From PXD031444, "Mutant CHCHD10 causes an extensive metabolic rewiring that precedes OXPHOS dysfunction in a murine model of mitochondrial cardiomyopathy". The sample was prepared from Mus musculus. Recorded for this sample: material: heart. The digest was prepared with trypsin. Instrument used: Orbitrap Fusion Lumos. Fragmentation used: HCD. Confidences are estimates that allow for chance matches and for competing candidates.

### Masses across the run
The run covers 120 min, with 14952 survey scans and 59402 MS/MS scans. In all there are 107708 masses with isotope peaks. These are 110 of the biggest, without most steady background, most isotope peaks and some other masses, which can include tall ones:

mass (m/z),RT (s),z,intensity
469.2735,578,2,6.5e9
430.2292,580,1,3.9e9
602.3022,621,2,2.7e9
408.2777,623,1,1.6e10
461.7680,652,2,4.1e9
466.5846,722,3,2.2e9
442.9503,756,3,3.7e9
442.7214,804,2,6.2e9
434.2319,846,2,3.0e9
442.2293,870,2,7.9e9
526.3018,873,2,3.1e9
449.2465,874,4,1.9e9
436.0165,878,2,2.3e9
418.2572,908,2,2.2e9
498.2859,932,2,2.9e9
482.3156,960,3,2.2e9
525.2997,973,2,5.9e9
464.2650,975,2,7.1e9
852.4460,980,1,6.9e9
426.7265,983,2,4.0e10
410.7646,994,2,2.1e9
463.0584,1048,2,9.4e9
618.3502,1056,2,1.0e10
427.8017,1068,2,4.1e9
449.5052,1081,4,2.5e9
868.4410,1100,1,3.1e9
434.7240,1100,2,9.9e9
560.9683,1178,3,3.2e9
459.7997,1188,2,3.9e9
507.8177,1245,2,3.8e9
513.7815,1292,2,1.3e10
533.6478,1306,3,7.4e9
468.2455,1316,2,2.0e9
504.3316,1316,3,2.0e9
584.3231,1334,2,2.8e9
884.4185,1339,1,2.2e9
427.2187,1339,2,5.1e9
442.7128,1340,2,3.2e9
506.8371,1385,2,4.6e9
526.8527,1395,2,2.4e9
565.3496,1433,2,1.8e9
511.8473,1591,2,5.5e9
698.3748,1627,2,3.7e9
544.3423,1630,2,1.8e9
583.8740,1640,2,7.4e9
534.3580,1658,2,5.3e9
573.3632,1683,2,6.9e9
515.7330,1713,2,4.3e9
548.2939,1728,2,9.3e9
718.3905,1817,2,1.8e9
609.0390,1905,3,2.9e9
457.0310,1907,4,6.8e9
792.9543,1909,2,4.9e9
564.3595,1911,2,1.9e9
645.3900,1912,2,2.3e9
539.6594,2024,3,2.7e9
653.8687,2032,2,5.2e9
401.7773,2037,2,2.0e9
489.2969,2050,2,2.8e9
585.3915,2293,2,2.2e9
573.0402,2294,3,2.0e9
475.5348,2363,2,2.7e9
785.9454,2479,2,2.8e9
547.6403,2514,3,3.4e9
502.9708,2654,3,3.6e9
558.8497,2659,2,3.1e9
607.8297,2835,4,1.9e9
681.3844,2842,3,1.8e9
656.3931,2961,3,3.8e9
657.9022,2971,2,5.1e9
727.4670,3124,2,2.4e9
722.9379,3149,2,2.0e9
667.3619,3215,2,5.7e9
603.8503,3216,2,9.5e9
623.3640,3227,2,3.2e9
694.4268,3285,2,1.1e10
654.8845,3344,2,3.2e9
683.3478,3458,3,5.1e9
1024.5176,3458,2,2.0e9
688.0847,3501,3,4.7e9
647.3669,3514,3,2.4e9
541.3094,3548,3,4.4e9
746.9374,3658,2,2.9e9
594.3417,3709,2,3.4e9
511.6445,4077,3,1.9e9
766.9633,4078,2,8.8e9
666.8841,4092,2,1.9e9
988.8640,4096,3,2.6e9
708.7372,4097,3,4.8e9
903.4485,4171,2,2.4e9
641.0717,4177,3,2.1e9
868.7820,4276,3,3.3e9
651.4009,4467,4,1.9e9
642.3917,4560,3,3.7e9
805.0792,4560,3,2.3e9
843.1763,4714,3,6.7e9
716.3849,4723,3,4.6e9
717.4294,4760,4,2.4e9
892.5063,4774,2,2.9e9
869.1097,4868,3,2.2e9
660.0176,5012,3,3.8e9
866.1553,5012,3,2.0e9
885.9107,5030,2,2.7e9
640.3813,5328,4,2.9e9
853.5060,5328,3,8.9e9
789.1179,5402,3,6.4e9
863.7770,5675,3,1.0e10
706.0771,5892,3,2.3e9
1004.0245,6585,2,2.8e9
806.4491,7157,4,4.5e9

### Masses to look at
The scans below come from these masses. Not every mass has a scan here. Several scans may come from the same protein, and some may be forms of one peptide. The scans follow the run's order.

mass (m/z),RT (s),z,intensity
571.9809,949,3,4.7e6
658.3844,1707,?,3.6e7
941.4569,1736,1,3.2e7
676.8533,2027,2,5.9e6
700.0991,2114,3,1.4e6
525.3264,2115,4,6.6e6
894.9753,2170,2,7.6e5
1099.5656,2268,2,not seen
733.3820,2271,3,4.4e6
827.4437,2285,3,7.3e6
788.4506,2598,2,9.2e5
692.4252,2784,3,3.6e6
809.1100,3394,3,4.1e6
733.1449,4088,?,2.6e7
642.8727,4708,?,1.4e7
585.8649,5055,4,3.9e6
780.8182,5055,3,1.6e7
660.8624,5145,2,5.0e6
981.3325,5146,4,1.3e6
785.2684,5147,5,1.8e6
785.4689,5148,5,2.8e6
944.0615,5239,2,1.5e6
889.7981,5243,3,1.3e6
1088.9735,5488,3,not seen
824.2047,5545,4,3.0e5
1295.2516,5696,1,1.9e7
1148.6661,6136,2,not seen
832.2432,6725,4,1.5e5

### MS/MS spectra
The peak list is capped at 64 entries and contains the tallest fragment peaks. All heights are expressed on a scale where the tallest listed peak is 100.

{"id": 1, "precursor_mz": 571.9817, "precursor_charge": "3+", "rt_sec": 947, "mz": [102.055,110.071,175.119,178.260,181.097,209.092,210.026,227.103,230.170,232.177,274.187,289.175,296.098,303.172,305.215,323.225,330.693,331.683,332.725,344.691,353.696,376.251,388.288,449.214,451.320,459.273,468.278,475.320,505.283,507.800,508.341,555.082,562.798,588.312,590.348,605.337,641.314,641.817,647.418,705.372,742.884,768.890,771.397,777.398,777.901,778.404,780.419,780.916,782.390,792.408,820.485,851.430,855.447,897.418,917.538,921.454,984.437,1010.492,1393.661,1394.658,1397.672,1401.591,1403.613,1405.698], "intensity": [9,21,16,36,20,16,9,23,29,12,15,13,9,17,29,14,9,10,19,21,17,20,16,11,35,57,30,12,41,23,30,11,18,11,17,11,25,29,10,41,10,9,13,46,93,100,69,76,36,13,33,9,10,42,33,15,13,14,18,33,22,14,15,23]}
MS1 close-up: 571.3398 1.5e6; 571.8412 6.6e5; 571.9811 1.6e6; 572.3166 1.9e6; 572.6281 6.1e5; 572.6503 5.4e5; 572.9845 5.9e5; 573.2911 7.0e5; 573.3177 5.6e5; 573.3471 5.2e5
Sequence: [TMTpro]-AVDDSEEGRK[TMTpro] - 0.98
Peak labels: Imm-E 102.055, whole tag 305.215, y3^2+ 332.725, b1 376.251, y1 451.320, b2 475.320, y6^2+ 505.283, y7^2+ 562.798, b3 590.348, y3-NH3 647.418, b4 705.372, b5 792.408, b6 921.454

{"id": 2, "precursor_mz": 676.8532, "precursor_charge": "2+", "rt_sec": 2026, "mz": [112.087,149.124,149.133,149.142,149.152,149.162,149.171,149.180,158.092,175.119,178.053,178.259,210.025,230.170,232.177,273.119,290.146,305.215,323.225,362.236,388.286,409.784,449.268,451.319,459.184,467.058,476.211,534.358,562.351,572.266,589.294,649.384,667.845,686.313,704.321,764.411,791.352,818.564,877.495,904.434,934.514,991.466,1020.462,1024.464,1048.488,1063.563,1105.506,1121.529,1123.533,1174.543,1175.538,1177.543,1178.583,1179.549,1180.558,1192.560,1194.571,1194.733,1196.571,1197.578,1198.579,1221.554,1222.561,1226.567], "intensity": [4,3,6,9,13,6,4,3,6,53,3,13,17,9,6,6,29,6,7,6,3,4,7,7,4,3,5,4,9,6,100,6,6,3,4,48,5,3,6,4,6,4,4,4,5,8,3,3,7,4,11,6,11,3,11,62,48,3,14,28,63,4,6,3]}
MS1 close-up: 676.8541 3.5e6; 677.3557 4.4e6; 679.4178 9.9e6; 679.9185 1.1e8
Sequence: [TMTpro]-GSLSDLGEDR - 0.99
Peak labels: Imm-R-NH3 112.087, y1-NH3 158.092, y1 175.119, y2-NH3 273.119, y2 290.146, whole tag 305.215, b1 362.236, b2 449.268, y4-NH3 459.184, y4 476.211, a3 534.358, b3 562.351, y5-NH3 572.266, y5 589.294, b4 649.384, prec-H2O^2+ 667.845, y6-H2O 686.313, y6 704.321, b5 764.411, y7 791.352, b6 877.495, y8 904.434, b7 934.514, y9 991.466, b8 1063.563, b9 1178.583

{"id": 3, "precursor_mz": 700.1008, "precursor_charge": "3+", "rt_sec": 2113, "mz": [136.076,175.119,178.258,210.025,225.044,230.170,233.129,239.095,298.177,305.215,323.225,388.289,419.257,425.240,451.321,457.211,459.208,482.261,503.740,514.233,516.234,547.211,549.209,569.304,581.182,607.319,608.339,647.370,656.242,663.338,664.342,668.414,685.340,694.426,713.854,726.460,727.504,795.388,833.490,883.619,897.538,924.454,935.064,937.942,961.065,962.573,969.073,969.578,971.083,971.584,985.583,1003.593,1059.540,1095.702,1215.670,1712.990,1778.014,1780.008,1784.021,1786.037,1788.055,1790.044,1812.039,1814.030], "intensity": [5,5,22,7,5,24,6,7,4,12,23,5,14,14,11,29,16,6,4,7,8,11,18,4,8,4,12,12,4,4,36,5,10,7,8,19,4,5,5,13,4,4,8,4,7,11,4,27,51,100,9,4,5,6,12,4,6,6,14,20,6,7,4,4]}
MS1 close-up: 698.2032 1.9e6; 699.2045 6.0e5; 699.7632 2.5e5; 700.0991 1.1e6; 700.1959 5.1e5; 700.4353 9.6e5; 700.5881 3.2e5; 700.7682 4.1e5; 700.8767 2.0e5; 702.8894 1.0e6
Sequence: [TMTpro]-NLDISRPDK[TMTpro]K[TMTpro] - 0.99
Peak labels: whole tag 305.215, b1 419.257, y1 451.321, b8^2+ 608.339, b3 647.370, prec-NH3^3+ 694.426, y7^2+ 726.460, y2 883.619, b6-H2O 985.583, b6 1003.593, y4 1095.702, b8 1215.670

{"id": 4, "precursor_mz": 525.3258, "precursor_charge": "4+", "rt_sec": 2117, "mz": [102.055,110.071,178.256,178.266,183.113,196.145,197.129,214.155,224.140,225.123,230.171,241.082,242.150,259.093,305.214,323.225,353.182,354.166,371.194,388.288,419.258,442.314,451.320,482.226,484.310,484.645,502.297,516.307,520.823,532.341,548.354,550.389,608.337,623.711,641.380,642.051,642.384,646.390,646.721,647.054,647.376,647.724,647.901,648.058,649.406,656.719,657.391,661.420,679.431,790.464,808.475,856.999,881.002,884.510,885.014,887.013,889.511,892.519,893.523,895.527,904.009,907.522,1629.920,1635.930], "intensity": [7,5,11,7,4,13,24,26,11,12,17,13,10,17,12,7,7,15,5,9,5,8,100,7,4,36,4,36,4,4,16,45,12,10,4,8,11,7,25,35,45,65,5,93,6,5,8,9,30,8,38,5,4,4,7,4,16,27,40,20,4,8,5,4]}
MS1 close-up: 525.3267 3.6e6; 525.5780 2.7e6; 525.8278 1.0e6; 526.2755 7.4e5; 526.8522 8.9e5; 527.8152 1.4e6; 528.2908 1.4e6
Same neutral mass as scan 3, at another charge and at about the same time. Recurring here: that scan's b1, b8^2+ and y1.
Sequence: [TMTpro]-NLDISRPDK[TMTpro]K[TMTpro] - 0.99
Peak labels: whole tag 305.214, b1 419.258, y2^2+ 442.314, y1 451.320, y7^3+ 484.645, b6^2+ 502.297, prec-H2O^4+ 520.823, b2 532.341, y4^2+ 548.354, b8^2+ 608.337

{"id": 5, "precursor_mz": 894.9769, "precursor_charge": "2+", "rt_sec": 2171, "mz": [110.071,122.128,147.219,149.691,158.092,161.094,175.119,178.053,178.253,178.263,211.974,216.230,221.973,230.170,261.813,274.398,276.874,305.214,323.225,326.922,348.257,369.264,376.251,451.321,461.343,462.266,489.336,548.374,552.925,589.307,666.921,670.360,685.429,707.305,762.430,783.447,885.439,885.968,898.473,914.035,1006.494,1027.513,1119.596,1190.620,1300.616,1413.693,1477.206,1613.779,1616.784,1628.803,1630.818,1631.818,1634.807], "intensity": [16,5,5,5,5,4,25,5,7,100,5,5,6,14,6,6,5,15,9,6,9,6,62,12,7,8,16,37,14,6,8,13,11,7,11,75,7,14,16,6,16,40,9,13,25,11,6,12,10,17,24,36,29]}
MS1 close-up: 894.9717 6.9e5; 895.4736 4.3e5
Sequence: [TMTpro]-AIGTDEDLAHSSIR - 0.99
Peak labels: Imm-H 110.071, y1-NH3 158.092, y1 175.119, whole tag 305.214, a1 348.257, b1 376.251, a2 461.343, y4 462.266, b2 489.336, y6 670.360, b5 762.430, y7 783.447, prec-H2O^2+ 885.968, y8 898.473, b7 1006.494, y9 1027.513, b8 1119.596, b9 1190.620, y12 1300.616, y13 1413.693

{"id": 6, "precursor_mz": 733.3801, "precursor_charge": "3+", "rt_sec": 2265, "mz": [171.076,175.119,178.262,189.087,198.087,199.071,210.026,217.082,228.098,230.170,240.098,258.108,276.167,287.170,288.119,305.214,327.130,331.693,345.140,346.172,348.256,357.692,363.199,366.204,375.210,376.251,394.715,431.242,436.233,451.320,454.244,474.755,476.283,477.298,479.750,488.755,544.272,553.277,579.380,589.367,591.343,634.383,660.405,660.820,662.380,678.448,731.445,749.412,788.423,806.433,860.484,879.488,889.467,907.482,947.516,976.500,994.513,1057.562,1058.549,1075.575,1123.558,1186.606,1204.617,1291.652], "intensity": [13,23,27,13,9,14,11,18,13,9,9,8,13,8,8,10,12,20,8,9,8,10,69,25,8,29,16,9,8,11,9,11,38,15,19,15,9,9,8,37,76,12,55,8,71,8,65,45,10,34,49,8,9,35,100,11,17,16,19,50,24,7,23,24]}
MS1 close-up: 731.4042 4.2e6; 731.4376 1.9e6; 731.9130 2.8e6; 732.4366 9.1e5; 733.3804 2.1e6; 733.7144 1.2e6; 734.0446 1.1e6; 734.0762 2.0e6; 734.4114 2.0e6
Sequence: [TMTpro]-ATNASGTSEQSEAALISTR - 0.99
Peak labels: internal TS-H2O 171.076, y1 175.119, internal TS 189.087, internal SE-H2O 199.071, internal SE 217.082, internal EQ-H2O 240.098, internal EQ 258.108, y2 276.167, internal SEA 288.119, whole tag 305.214, internal SEQ-H2O 327.130, internal SEQ 345.140, y3-NH3 346.172, a1 348.256, y3 363.199, b1 376.251, y4 476.283, b2 477.298, y5 589.367, b3 591.343, a4 634.383, y6 660.405, b4 662.380, y7 731.445, b5 749.412, b6-H2O 788.423, b6 806.433, y8 860.484, a7 879.488, b7-H2O 889.467, b7 907.482, y9 947.516, b8-H2O 976.500, b8 994.513, y10-H2O 1057.562, y10-NH3 1058.549, y10 1075.575, b9 1123.558, y11-H2O 1186.606, y11 1204.617, y12 1291.652

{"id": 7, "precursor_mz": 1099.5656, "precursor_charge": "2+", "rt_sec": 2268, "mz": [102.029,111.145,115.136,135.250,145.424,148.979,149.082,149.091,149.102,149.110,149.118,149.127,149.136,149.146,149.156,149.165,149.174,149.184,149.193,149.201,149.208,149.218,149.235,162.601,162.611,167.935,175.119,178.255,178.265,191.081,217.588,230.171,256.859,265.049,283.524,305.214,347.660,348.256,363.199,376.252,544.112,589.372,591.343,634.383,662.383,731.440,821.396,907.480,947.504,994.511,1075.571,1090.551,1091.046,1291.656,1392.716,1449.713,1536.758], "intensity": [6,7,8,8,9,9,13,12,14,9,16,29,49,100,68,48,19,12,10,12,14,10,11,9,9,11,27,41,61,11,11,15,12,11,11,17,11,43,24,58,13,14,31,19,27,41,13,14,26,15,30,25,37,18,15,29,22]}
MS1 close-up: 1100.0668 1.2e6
Same neutral mass as scan 6, in a different charge state and at about the same time. Shared peaks include scan 6's b8, y1, y3, y5, y7, y9, y10 and y12.
Sequence: [TMTpro]-ATNASGTSEQSEAALISTR - 0.99
Peak labels: y1 175.119, whole tag 305.214, a1 348.256, y3 363.199, b1 376.252, y5 589.372, b3 591.343, a4 634.383, b4 662.383, y7 731.440, b7 907.480, y9 947.504, b8 994.511, y10 1075.571, prec-H2O^2+ 1090.551, prec-NH3^2+ 1091.046, y12 1291.656, y13 1392.716, y14 1449.713, y15 1536.758

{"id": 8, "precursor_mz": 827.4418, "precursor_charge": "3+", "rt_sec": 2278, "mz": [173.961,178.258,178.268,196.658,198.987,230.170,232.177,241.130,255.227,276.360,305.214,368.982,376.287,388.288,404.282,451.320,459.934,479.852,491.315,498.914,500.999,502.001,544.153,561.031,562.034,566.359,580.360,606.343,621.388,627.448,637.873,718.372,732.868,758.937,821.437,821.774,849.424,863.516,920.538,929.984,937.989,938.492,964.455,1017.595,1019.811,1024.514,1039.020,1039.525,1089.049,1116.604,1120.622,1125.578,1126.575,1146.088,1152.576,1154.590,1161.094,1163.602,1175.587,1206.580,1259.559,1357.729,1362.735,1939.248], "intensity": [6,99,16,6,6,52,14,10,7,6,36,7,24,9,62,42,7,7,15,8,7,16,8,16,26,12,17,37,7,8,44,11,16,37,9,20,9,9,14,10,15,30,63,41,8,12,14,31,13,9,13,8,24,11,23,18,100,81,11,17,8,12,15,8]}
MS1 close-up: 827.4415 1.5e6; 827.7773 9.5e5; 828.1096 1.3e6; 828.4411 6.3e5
Sequence: [TMTpro]-VSDNEDLETRPGPSVEK[TMTpro] - 0.99
Peak labels: whole tag 305.214, a1 376.287, b1 404.282, y1 451.320, b2 491.315, y2 580.360, b3 606.343, y9^2+ 637.873, y11^2+ 758.937, prec-H2O^3+ 821.437, prec-NH3^3+ 821.774, b5 849.424, y5 863.516, y6 920.538, y14^2+ 937.989, y14^2+ 13C 938.492, b6 964.455, y7 1017.595, y16^2+ 1039.020, y16^2+ 13C 1039.525, b8 1206.580

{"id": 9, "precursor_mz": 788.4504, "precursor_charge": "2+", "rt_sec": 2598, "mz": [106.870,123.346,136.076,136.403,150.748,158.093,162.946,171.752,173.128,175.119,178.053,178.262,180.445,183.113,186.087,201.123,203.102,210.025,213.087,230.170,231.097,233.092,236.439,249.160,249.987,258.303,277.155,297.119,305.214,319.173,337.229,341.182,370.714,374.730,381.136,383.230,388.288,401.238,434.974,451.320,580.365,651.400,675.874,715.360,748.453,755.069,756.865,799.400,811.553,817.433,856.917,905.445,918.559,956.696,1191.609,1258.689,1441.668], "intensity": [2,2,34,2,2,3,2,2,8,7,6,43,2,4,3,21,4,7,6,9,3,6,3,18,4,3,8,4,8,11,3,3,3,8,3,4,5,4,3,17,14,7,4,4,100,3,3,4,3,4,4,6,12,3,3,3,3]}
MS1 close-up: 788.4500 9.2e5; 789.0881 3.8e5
Sequence: SLVTEQGLPAEK[TMTpro] - 0.99
Peak labels: internal QG-CO 158.093, a2 173.128, b2-H2O 183.113, internal QG 186.087, b2 201.123, internal TE-CO 203.102, internal TE-H2O 213.087, internal TE 231.097, whole tag 305.214, b4-H2O 383.230, b4 401.238, y1 451.320, y2 580.365, y3 651.400, b7 715.360, y4 748.453, y6 918.559, y9-H2O 1258.689

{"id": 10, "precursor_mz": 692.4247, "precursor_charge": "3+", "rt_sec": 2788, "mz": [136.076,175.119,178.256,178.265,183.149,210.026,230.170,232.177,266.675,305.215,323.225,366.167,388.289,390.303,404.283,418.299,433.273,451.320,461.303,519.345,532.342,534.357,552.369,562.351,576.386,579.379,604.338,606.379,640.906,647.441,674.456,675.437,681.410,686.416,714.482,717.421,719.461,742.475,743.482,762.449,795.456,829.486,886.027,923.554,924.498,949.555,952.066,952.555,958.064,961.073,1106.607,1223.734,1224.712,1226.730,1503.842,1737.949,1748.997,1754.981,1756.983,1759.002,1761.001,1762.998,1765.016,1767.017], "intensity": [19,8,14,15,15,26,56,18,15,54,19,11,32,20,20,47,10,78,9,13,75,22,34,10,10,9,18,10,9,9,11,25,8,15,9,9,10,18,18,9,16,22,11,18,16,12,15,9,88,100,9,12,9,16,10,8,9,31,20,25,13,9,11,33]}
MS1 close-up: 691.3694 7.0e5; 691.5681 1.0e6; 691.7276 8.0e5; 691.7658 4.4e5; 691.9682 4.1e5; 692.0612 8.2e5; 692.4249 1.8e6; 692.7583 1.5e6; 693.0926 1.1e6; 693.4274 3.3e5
Sequence: [TMTpro]-ITSLK[TMTpro]ENETK[TMTpro] - 0.99
Peak labels: whole tag 305.215, a1 390.303, b1 418.299, y1 451.320, b2 519.345, y2-H2O 534.357, y2 552.369, b5^2+ 576.386, b3 606.379, b6^2+ 640.906, internal LK[TMTpro]E 675.437, y3 681.410, prec-H2O^3+ 686.416, b4 719.461, b8^2+ 762.449, y4 795.456, y9^2+ 829.486, y5 924.498

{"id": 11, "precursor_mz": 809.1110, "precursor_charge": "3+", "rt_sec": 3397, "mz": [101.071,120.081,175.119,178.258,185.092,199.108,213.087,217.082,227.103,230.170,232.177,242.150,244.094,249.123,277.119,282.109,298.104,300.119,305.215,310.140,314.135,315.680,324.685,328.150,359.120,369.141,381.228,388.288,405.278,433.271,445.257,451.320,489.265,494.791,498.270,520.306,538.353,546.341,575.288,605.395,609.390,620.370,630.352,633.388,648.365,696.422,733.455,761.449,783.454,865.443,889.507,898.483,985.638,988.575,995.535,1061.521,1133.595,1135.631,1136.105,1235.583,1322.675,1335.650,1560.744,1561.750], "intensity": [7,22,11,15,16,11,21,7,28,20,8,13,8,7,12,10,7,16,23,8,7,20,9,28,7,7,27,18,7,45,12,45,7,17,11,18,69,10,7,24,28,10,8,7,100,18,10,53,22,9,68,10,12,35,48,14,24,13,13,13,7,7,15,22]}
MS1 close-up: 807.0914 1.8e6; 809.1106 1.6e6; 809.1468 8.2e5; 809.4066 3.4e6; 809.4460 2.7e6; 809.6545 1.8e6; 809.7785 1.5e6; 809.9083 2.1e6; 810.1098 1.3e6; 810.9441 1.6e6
Sequence: [TMTpro]-QK[TMTpro]PEVSSPSMWNISAR - 0.90
Peak labels: Imm-Q 101.071, y1 175.119, whole tag 305.215, a1 405.278, b1 433.271, b4^2+ 546.341, y9 1061.521, y11 1235.583, y14 1560.744, y14 13C 1561.750
Likely interfering peptide: [TMTpro]-QSQIQVFEDGADTTSPETPDSSASK[TMTpro] (4+), giving y1 451.320, b2 520.306, y2 538.353, y3 609.390, b3 648.365, y4 696.422, b4 761.449, y5 783.454, b5 889.507, y6 898.483, b6 988.575, y7 995.535, y10 1322.675

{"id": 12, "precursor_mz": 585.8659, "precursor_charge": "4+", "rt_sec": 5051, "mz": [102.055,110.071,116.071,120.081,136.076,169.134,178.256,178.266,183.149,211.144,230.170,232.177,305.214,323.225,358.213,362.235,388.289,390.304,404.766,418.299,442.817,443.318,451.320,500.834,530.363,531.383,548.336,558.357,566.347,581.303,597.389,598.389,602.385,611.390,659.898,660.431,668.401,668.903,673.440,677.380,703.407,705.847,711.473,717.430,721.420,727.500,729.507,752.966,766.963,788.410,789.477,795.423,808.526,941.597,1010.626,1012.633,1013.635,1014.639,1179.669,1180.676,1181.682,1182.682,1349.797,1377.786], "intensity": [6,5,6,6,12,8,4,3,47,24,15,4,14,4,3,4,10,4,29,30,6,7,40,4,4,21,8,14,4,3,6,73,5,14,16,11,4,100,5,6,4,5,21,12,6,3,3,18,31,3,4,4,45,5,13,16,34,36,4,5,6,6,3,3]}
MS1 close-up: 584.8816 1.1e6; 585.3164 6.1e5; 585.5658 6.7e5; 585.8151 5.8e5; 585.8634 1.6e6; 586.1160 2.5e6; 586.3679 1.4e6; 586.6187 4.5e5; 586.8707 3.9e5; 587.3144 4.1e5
Sequence: [TMTpro]-LLEEK[TMTpro]DPVPLFK[TMTpro] - 0.99
Peak labels: Imm-E 102.055, Imm-F 120.081, internal PL-CO 183.149, internal PL 211.144, whole tag 305.214, internal PLF 358.213, a1 390.304, y4^2+ 404.766, b1 418.299, y1 451.320, b2 531.383, internal K[TMTpro]D 548.336, y2 598.389, b5-H2O^2+ 602.385, b5^2+ 611.390, b6-H2O^2+ 659.898, b3 660.431, b6^2+ 668.903, internal EK[TMTpro]D 677.380, y3 711.473, b7^2+ 717.430, b8^2+ 766.963, y4 808.526

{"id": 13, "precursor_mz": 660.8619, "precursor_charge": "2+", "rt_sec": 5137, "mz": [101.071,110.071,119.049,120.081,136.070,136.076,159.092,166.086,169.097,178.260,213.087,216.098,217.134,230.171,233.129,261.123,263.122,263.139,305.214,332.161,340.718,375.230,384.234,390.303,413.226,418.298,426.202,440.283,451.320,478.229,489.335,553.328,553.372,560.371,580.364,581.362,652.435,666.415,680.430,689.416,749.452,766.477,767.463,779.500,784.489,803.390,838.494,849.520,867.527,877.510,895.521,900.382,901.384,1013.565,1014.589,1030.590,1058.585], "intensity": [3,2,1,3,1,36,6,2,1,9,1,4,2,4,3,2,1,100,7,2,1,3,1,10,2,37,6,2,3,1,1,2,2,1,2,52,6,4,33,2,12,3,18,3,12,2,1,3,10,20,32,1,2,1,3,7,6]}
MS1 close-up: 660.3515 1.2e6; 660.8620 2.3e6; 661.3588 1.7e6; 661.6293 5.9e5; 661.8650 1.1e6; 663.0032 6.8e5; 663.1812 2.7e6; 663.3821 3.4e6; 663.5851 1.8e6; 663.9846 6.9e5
Sequence: [TMTpro]-IYVSQYPF - 0.99
Peak labels: Imm-Q 101.071, Imm-F 120.081, Imm-Y 136.076, y1 166.086, internal SQ 216.098, internal YP-CO 233.129, internal YP 261.123, y2 263.139, whole tag 305.214, a1 390.303, b1 418.298, y3 426.202, internal YVSQ 478.229, a2 553.372, b2 581.362, a3 652.435, b3 680.430, b4-H2O 749.452, b4 767.463, a5 867.527, b5-H2O 877.510, b5 895.521, a6 1030.590, b6 1058.585

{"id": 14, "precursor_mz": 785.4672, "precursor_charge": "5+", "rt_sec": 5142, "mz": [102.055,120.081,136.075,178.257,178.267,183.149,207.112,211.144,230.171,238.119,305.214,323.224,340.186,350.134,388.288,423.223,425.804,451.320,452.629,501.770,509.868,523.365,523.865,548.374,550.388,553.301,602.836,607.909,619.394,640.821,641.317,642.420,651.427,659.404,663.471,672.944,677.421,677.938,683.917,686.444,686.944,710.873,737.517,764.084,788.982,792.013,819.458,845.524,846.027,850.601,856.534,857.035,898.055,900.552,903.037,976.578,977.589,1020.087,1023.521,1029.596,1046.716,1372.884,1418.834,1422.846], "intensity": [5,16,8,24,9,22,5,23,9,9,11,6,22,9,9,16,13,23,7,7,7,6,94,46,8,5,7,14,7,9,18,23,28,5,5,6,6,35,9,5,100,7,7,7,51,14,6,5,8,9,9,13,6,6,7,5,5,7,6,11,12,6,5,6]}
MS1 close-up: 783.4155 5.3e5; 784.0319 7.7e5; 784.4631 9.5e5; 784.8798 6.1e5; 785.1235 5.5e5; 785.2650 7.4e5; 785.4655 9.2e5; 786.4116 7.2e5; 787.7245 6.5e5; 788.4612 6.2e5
Sequence: [TMTpro]-K[TMTpro]LPVPASAPLETASFDLPIEQK[TMTpro]EPK[TMTpro] with an M+1 precursor - 0.99
Peak labels: Imm-E 102.055, Imm-F 120.081, internal LP-CO 183.149, internal LP 211.144, whole tag 305.214, internal PLE 340.186, internal SFD 350.134, b2^2+ 425.804, y1 451.320, b4^2+ 523.865, y2 548.374, b6^2+ 607.909, y5^2+ 619.394, b7-H2O^2+ 642.420, b7^2+ 651.427, y3-H2O 659.404, y3 677.421, b8-H2O^2+ 677.938, y6^2+ 683.917, b8^2+ 686.944, b1 737.517, y8^2+ 788.982, b10^2+ 792.013, internal EQK[TMTpro]E 819.458, y9^2+ 845.524, y9^2+ 13C 846.027, b2 850.601, b11^2+ 856.534, b11^2+ 13C 857.035, b12-H2O^2+ 898.055, internal PIEQK[TMTpro] 900.552, y10^2+ 903.037, y11^2+ 976.578, b14-NH3^2+ 977.589, y12^2+ 1020.087, internal PIEQK[TMTpro]E 1029.596, b4 1046.716, b8 1372.884

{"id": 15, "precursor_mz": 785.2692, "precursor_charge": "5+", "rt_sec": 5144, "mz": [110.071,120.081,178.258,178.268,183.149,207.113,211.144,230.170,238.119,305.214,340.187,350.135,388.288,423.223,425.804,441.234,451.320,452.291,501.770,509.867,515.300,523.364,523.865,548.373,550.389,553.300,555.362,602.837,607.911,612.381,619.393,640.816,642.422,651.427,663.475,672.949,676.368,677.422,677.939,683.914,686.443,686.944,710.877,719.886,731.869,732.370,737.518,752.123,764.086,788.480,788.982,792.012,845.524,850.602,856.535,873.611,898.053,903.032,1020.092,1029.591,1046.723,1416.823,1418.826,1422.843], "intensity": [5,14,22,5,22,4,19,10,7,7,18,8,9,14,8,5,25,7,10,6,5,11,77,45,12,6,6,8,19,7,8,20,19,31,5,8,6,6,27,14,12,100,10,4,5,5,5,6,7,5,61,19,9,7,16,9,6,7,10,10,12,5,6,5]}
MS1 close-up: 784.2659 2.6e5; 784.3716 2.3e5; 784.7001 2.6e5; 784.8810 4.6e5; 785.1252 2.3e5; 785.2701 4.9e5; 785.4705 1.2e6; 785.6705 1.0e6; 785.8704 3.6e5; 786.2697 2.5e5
Sequence: [TMTpro]-K[TMTpro]LPVPASAPLETASFDLPIEQK[TMTpro]EPK[TMTpro] - 0.99
Peak labels: Imm-F 120.081, internal LP-CO 183.149, internal LP 211.144, whole tag 305.214, internal PLE 340.187, internal SFD 350.135, b2^2+ 425.804, internal PLET 441.234, y1 451.320, b4^2+ 523.865, y2 548.373, y4^2+ 555.362, b6^2+ 607.911, y5^2+ 619.393, b7-H2O^2+ 642.422, b7^2+ 651.427, y3 677.422, b8-H2O^2+ 677.939, y6^2+ 683.914, b8^2+ 686.944, b1 737.518, y8^2+ 788.982, b10^2+ 792.012, y9^2+ 845.524, b2 850.602, b11^2+ 856.535, b12-H2O^2+ 898.053, y10^2+ 903.032, y12^2+ 1020.092, internal PIEQK[TMTpro]E 1029.591, b4 1046.723

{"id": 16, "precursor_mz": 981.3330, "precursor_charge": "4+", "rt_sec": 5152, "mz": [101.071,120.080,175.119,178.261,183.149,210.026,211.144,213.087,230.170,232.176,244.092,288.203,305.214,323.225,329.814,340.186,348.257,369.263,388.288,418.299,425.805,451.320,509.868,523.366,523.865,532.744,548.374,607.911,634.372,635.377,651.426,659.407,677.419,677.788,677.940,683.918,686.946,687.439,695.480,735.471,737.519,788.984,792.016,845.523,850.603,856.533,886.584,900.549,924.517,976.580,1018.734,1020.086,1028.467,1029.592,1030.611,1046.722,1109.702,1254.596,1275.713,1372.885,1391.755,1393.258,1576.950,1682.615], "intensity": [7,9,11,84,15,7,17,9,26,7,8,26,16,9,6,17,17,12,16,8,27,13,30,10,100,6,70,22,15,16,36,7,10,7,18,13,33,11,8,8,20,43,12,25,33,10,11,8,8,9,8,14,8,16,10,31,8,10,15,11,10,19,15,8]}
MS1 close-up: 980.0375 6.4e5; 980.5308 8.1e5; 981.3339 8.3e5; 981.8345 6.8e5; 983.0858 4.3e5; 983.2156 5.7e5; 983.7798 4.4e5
Same neutral mass as scan 15, in a different charge state and at about the same time. The peaks in common include scan 15's b11^2+, y1, y2, y3, y6^2+, y8^2+, y9^2+ and y12^2+.
Sequence: [TMTpro]-K[TMTpro]LPVPASAPLETASFDLPIEQK[TMTpro]EPK[TMTpro] - 0.99
Peak labels: Imm-Q 101.071, Imm-F 120.080, internal LP-CO 183.149, internal LP 211.144, whole tag 305.214, internal PLE 340.186, b1^2+ 369.263, b2^2+ 425.805, y1 451.320, b4^2+ 523.865, y2 548.374, b6^2+ 607.911, b7^2+ 651.426, y3-H2O 659.407, y3 677.419, b8-H2O^2+ 677.940, y6^2+ 683.918, b8^2+ 686.946, b9^2+ 735.471, b1 737.519, y8^2+ 788.984, b10^2+ 792.016, y9^2+ 845.523, b2 850.603, b11^2+ 856.533, internal PIEQK[TMTpro] 900.549, y11^2+ 976.580, a4 1018.734, y12^2+ 1020.086, internal PIEQK[TMTpro]E 1029.592, b4 1046.722, y17^2+ 1275.713, b8 1372.885, y8 1576.950

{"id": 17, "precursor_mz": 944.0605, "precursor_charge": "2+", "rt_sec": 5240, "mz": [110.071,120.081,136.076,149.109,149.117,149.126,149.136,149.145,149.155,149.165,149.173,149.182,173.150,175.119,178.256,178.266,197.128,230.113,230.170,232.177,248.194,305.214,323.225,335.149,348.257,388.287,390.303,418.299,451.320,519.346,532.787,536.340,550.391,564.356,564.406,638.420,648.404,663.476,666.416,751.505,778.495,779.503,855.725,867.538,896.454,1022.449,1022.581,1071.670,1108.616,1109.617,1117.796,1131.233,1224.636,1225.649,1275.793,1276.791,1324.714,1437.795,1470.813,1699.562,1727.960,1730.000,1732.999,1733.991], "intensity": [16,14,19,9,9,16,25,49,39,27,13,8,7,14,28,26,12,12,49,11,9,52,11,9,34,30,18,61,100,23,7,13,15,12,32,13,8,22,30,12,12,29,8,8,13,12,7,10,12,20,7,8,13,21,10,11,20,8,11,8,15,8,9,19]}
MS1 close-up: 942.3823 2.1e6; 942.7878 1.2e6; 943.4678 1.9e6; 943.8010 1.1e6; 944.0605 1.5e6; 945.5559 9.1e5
Sequence: [TMTpro]-LTFLSNEDVLK[TMTpro] - 0.99
Peak labels: Imm-F 120.081, whole tag 305.214, a1 390.303, b1 418.299, y1 451.320, b2 519.346, y2 564.406, a3 638.420, b3-H2O 648.404, y3 663.476, b3 666.416, a4 751.505, y4 778.495, b4 779.503, y7 1108.616, b7 1109.617, b8 1224.636

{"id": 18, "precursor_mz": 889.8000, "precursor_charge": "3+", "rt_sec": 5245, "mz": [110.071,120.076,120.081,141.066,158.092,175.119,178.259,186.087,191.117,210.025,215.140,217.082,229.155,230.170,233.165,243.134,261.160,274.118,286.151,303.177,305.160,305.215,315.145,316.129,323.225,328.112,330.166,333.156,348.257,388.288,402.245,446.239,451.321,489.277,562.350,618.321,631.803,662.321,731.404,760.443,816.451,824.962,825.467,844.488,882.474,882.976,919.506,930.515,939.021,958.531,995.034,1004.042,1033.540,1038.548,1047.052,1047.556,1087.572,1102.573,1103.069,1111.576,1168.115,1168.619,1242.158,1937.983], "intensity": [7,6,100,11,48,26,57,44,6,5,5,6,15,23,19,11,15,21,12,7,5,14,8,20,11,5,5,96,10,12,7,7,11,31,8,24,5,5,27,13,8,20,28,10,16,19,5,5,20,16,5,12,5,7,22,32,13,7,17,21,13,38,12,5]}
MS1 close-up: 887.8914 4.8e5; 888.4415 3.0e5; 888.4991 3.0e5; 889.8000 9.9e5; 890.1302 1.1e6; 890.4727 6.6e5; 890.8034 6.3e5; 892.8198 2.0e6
Sequence: NAFLESELDEK[TMTpro]ENLLESVQR - 0.99
Peak labels: Imm-F 120.081, a2 158.092, y1 175.119, b2 186.087, internal LE-CO 215.140, internal ES 217.082, internal FL-CO 233.165, internal LE 243.134, internal FL 261.160, y2-NH3 286.151, y2 303.177, a3 305.160, whole tag 305.215, b3-H2O 315.145, b3-NH3 316.129, internal LES 330.166, b3 333.156, y3 402.245, b4 446.239, y4 489.277, internal EK[TMTpro] 562.350, y5 618.321, y6 731.404, y10^2+ 760.443, y11-NH3^2+ 816.451, y11^2+ 824.962, y11^2+ 13C 825.467, y7 844.488, y12^2+ 882.474, y12^2+ 13C 882.976, y13^2+ 939.021, y8 958.531, y14-NH3^2+ 995.034, y15-NH3^2+ 1038.548, y15^2+ 1047.052, y15^2+ 13C 1047.556, y9 1087.572, y16-H2O^2+ 1102.573, y16-NH3^2+ 1103.069, y16^2+ 1111.576, y17^2+ 1168.115

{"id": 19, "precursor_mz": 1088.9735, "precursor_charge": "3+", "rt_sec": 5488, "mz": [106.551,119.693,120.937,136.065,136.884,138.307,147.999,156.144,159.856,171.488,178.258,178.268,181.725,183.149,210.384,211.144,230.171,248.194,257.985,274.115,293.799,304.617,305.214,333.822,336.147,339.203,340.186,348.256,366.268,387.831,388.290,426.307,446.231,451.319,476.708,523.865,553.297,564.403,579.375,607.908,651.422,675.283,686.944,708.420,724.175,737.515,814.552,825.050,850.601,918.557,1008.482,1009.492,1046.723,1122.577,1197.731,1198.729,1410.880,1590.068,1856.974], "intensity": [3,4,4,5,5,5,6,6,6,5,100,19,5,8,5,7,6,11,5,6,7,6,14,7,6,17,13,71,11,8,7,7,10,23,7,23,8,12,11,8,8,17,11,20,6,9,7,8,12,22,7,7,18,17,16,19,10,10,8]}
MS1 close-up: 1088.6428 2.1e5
Sequence: [TMTpro]-K[TMTpro]LPVPASAPLETASFDLPIEQK[TMTpro] with an M+1 precursor - 0.90
Peak labels: whole tag 305.214, internal PLE 340.186, y1 451.319, b4^2+ 523.865, y2 579.375, b6^2+ 607.908, b7^2+ 651.422, b8^2+ 686.944, y3 708.420, b1 737.515, b2 850.601, y5 918.557, b4 1046.723

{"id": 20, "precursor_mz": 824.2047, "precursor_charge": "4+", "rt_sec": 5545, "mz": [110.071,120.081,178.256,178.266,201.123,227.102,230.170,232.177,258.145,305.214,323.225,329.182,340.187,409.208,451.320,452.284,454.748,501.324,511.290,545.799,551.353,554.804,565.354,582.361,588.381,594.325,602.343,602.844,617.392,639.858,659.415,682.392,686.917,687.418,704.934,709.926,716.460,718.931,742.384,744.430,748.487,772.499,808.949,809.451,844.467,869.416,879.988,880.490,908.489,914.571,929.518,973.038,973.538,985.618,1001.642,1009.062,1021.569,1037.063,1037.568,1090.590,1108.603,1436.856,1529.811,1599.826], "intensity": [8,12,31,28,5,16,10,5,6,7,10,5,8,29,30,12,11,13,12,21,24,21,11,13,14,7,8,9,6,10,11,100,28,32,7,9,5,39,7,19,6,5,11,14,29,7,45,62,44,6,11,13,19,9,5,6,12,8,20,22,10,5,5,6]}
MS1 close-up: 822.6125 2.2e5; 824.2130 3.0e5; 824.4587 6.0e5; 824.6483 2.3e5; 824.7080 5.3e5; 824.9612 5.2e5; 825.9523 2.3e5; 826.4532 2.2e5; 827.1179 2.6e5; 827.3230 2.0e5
Sequence: [TMTpro]-FVMPELSLGASVAAEDGSVQPRPLSK[TMTpro] - 0.99
Peak labels: Imm-F 120.081, internal LS 201.123, internal PE 227.102, internal SLG 258.145, whole tag 305.214, internal SLGA 329.182, internal PEL 340.187, y1 451.320, b1 452.284, y6^2+ 501.324, b2 551.353, y7^2+ 565.354, b3 682.392, y10^2+ 686.917, y10^2+ 13C 687.418, y11^2+ 744.430, y4 748.487, y12^2+ 808.949, y12^2+ 13C 809.451, y13^2+ 844.467, y14^2+ 879.988, a5 880.490, b5 908.489, y15^2+ 929.518, y16^2+ 973.038, y16^2+ 13C 973.538, y6 1001.642, b6 1021.569, y18^2+ 1037.063, b7-H2O 1090.590, b7 1108.603

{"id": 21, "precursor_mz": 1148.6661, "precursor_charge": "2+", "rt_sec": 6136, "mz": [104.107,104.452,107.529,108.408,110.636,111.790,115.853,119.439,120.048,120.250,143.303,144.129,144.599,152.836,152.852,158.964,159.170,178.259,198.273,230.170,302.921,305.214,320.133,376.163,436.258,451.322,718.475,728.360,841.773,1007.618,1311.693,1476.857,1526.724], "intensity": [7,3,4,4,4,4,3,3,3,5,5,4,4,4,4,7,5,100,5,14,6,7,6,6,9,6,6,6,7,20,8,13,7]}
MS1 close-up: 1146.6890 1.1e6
Sequence: no peptide assigned

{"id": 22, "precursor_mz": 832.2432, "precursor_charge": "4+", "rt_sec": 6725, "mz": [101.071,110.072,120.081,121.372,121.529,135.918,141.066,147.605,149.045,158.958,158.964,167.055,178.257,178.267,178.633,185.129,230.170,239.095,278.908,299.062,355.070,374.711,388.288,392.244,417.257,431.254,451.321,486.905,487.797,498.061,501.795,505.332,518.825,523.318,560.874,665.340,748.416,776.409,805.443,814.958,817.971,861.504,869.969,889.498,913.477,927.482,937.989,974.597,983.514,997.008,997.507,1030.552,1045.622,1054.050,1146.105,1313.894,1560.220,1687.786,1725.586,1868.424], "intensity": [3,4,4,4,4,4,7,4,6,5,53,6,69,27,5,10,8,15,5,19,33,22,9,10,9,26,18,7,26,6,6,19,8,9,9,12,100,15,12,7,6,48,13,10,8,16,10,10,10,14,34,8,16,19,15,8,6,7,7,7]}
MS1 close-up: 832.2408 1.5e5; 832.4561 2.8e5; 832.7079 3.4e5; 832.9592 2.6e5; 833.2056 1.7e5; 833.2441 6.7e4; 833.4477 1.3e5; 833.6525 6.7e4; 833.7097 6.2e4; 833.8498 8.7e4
Sequence: unidentified

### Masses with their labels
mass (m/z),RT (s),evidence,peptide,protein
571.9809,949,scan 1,[TMTpro]-AVDDSEEGRK[TMTpro],Cmya5
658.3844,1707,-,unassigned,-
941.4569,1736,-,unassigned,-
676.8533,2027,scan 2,[TMTpro]-GSLSDLGEDR,Cmya5
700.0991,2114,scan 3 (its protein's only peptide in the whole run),[TMTpro]-NLDISRPDK[TMTpro]K[TMTpro],Stt3a (rests on one peptide)
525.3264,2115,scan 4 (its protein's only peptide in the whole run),[TMTpro]-NLDISRPDK[TMTpro]K[TMTpro],Stt3a (rests on one peptide)
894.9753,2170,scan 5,[TMTpro]-AIGTDEDLAHSSIR,Nfs1
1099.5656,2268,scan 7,[TMTpro]-ATNASGTSEQSEAALISTR,Cmya5
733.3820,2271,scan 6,[TMTpro]-ATNASGTSEQSEAALISTR,Cmya5
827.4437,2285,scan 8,[TMTpro]-VSDNEDLETRPGPSVEK[TMTpro],Cmya5
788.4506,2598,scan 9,SLVTEQGLPAEK[TMTpro],Cmya5
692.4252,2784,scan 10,[TMTpro]-ITSLK[TMTpro]ENETK[TMTpro],a variant or close relative of Cmya5
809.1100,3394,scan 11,[TMTpro]-QK[TMTpro]PEVSSPSMWNISAR,a variant or close relative of Cmya5
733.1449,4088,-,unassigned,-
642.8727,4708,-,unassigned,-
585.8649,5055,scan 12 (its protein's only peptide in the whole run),[TMTpro]-LLEEK[TMTpro]DPVPLFK[TMTpro],Mrpl28 (rests on one peptide)
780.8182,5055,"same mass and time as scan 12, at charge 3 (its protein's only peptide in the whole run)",[TMTpro]-LLEEK[TMTpro]DPVPLFK[TMTpro],Mrpl28 (rests on one peptide)
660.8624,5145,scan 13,[TMTpro]-IYVSQYPF,Fbln5
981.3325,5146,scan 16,[TMTpro]-K[TMTpro]LPVPASAPLETASFDLPIEQK[TMTpro]EPK[TMTpro],Cmya5
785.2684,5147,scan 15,[TMTpro]-K[TMTpro]LPVPASAPLETASFDLPIEQK[TMTpro]EPK[TMTpro],Cmya5
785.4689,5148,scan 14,[TMTpro]-K[TMTpro]LPVPASAPLETASFDLPIEQK[TMTpro]EPK[TMTpro] with an M+1 precursor,Cmya5
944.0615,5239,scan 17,[TMTpro]-LTFLSNEDVLK[TMTpro],Cmya5
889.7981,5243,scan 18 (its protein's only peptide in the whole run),NAFLESELDEK[TMTpro]ENLLESVQR,Nde1 (rests on one peptide)
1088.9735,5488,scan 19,[TMTpro]-K[TMTpro]LPVPASAPLETASFDLPIEQK[TMTpro] with an M+1 precursor,Cmya5
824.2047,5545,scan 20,[TMTpro]-FVMPELSLGASVAAEDGSVQPRPLSK[TMTpro],a variant or close relative of Cmya5
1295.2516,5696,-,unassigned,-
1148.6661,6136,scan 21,unassigned,-
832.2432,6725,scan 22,unassigned,-

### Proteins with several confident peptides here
- Scans 1, 2, 6, 7, 8, 9, 10, 11, 14, 15, 16, 17, 19 and 20: 11 peptides of Cardiomyopathy-associated protein 5 (Cmya5, Q70KF4) or of its close relatives.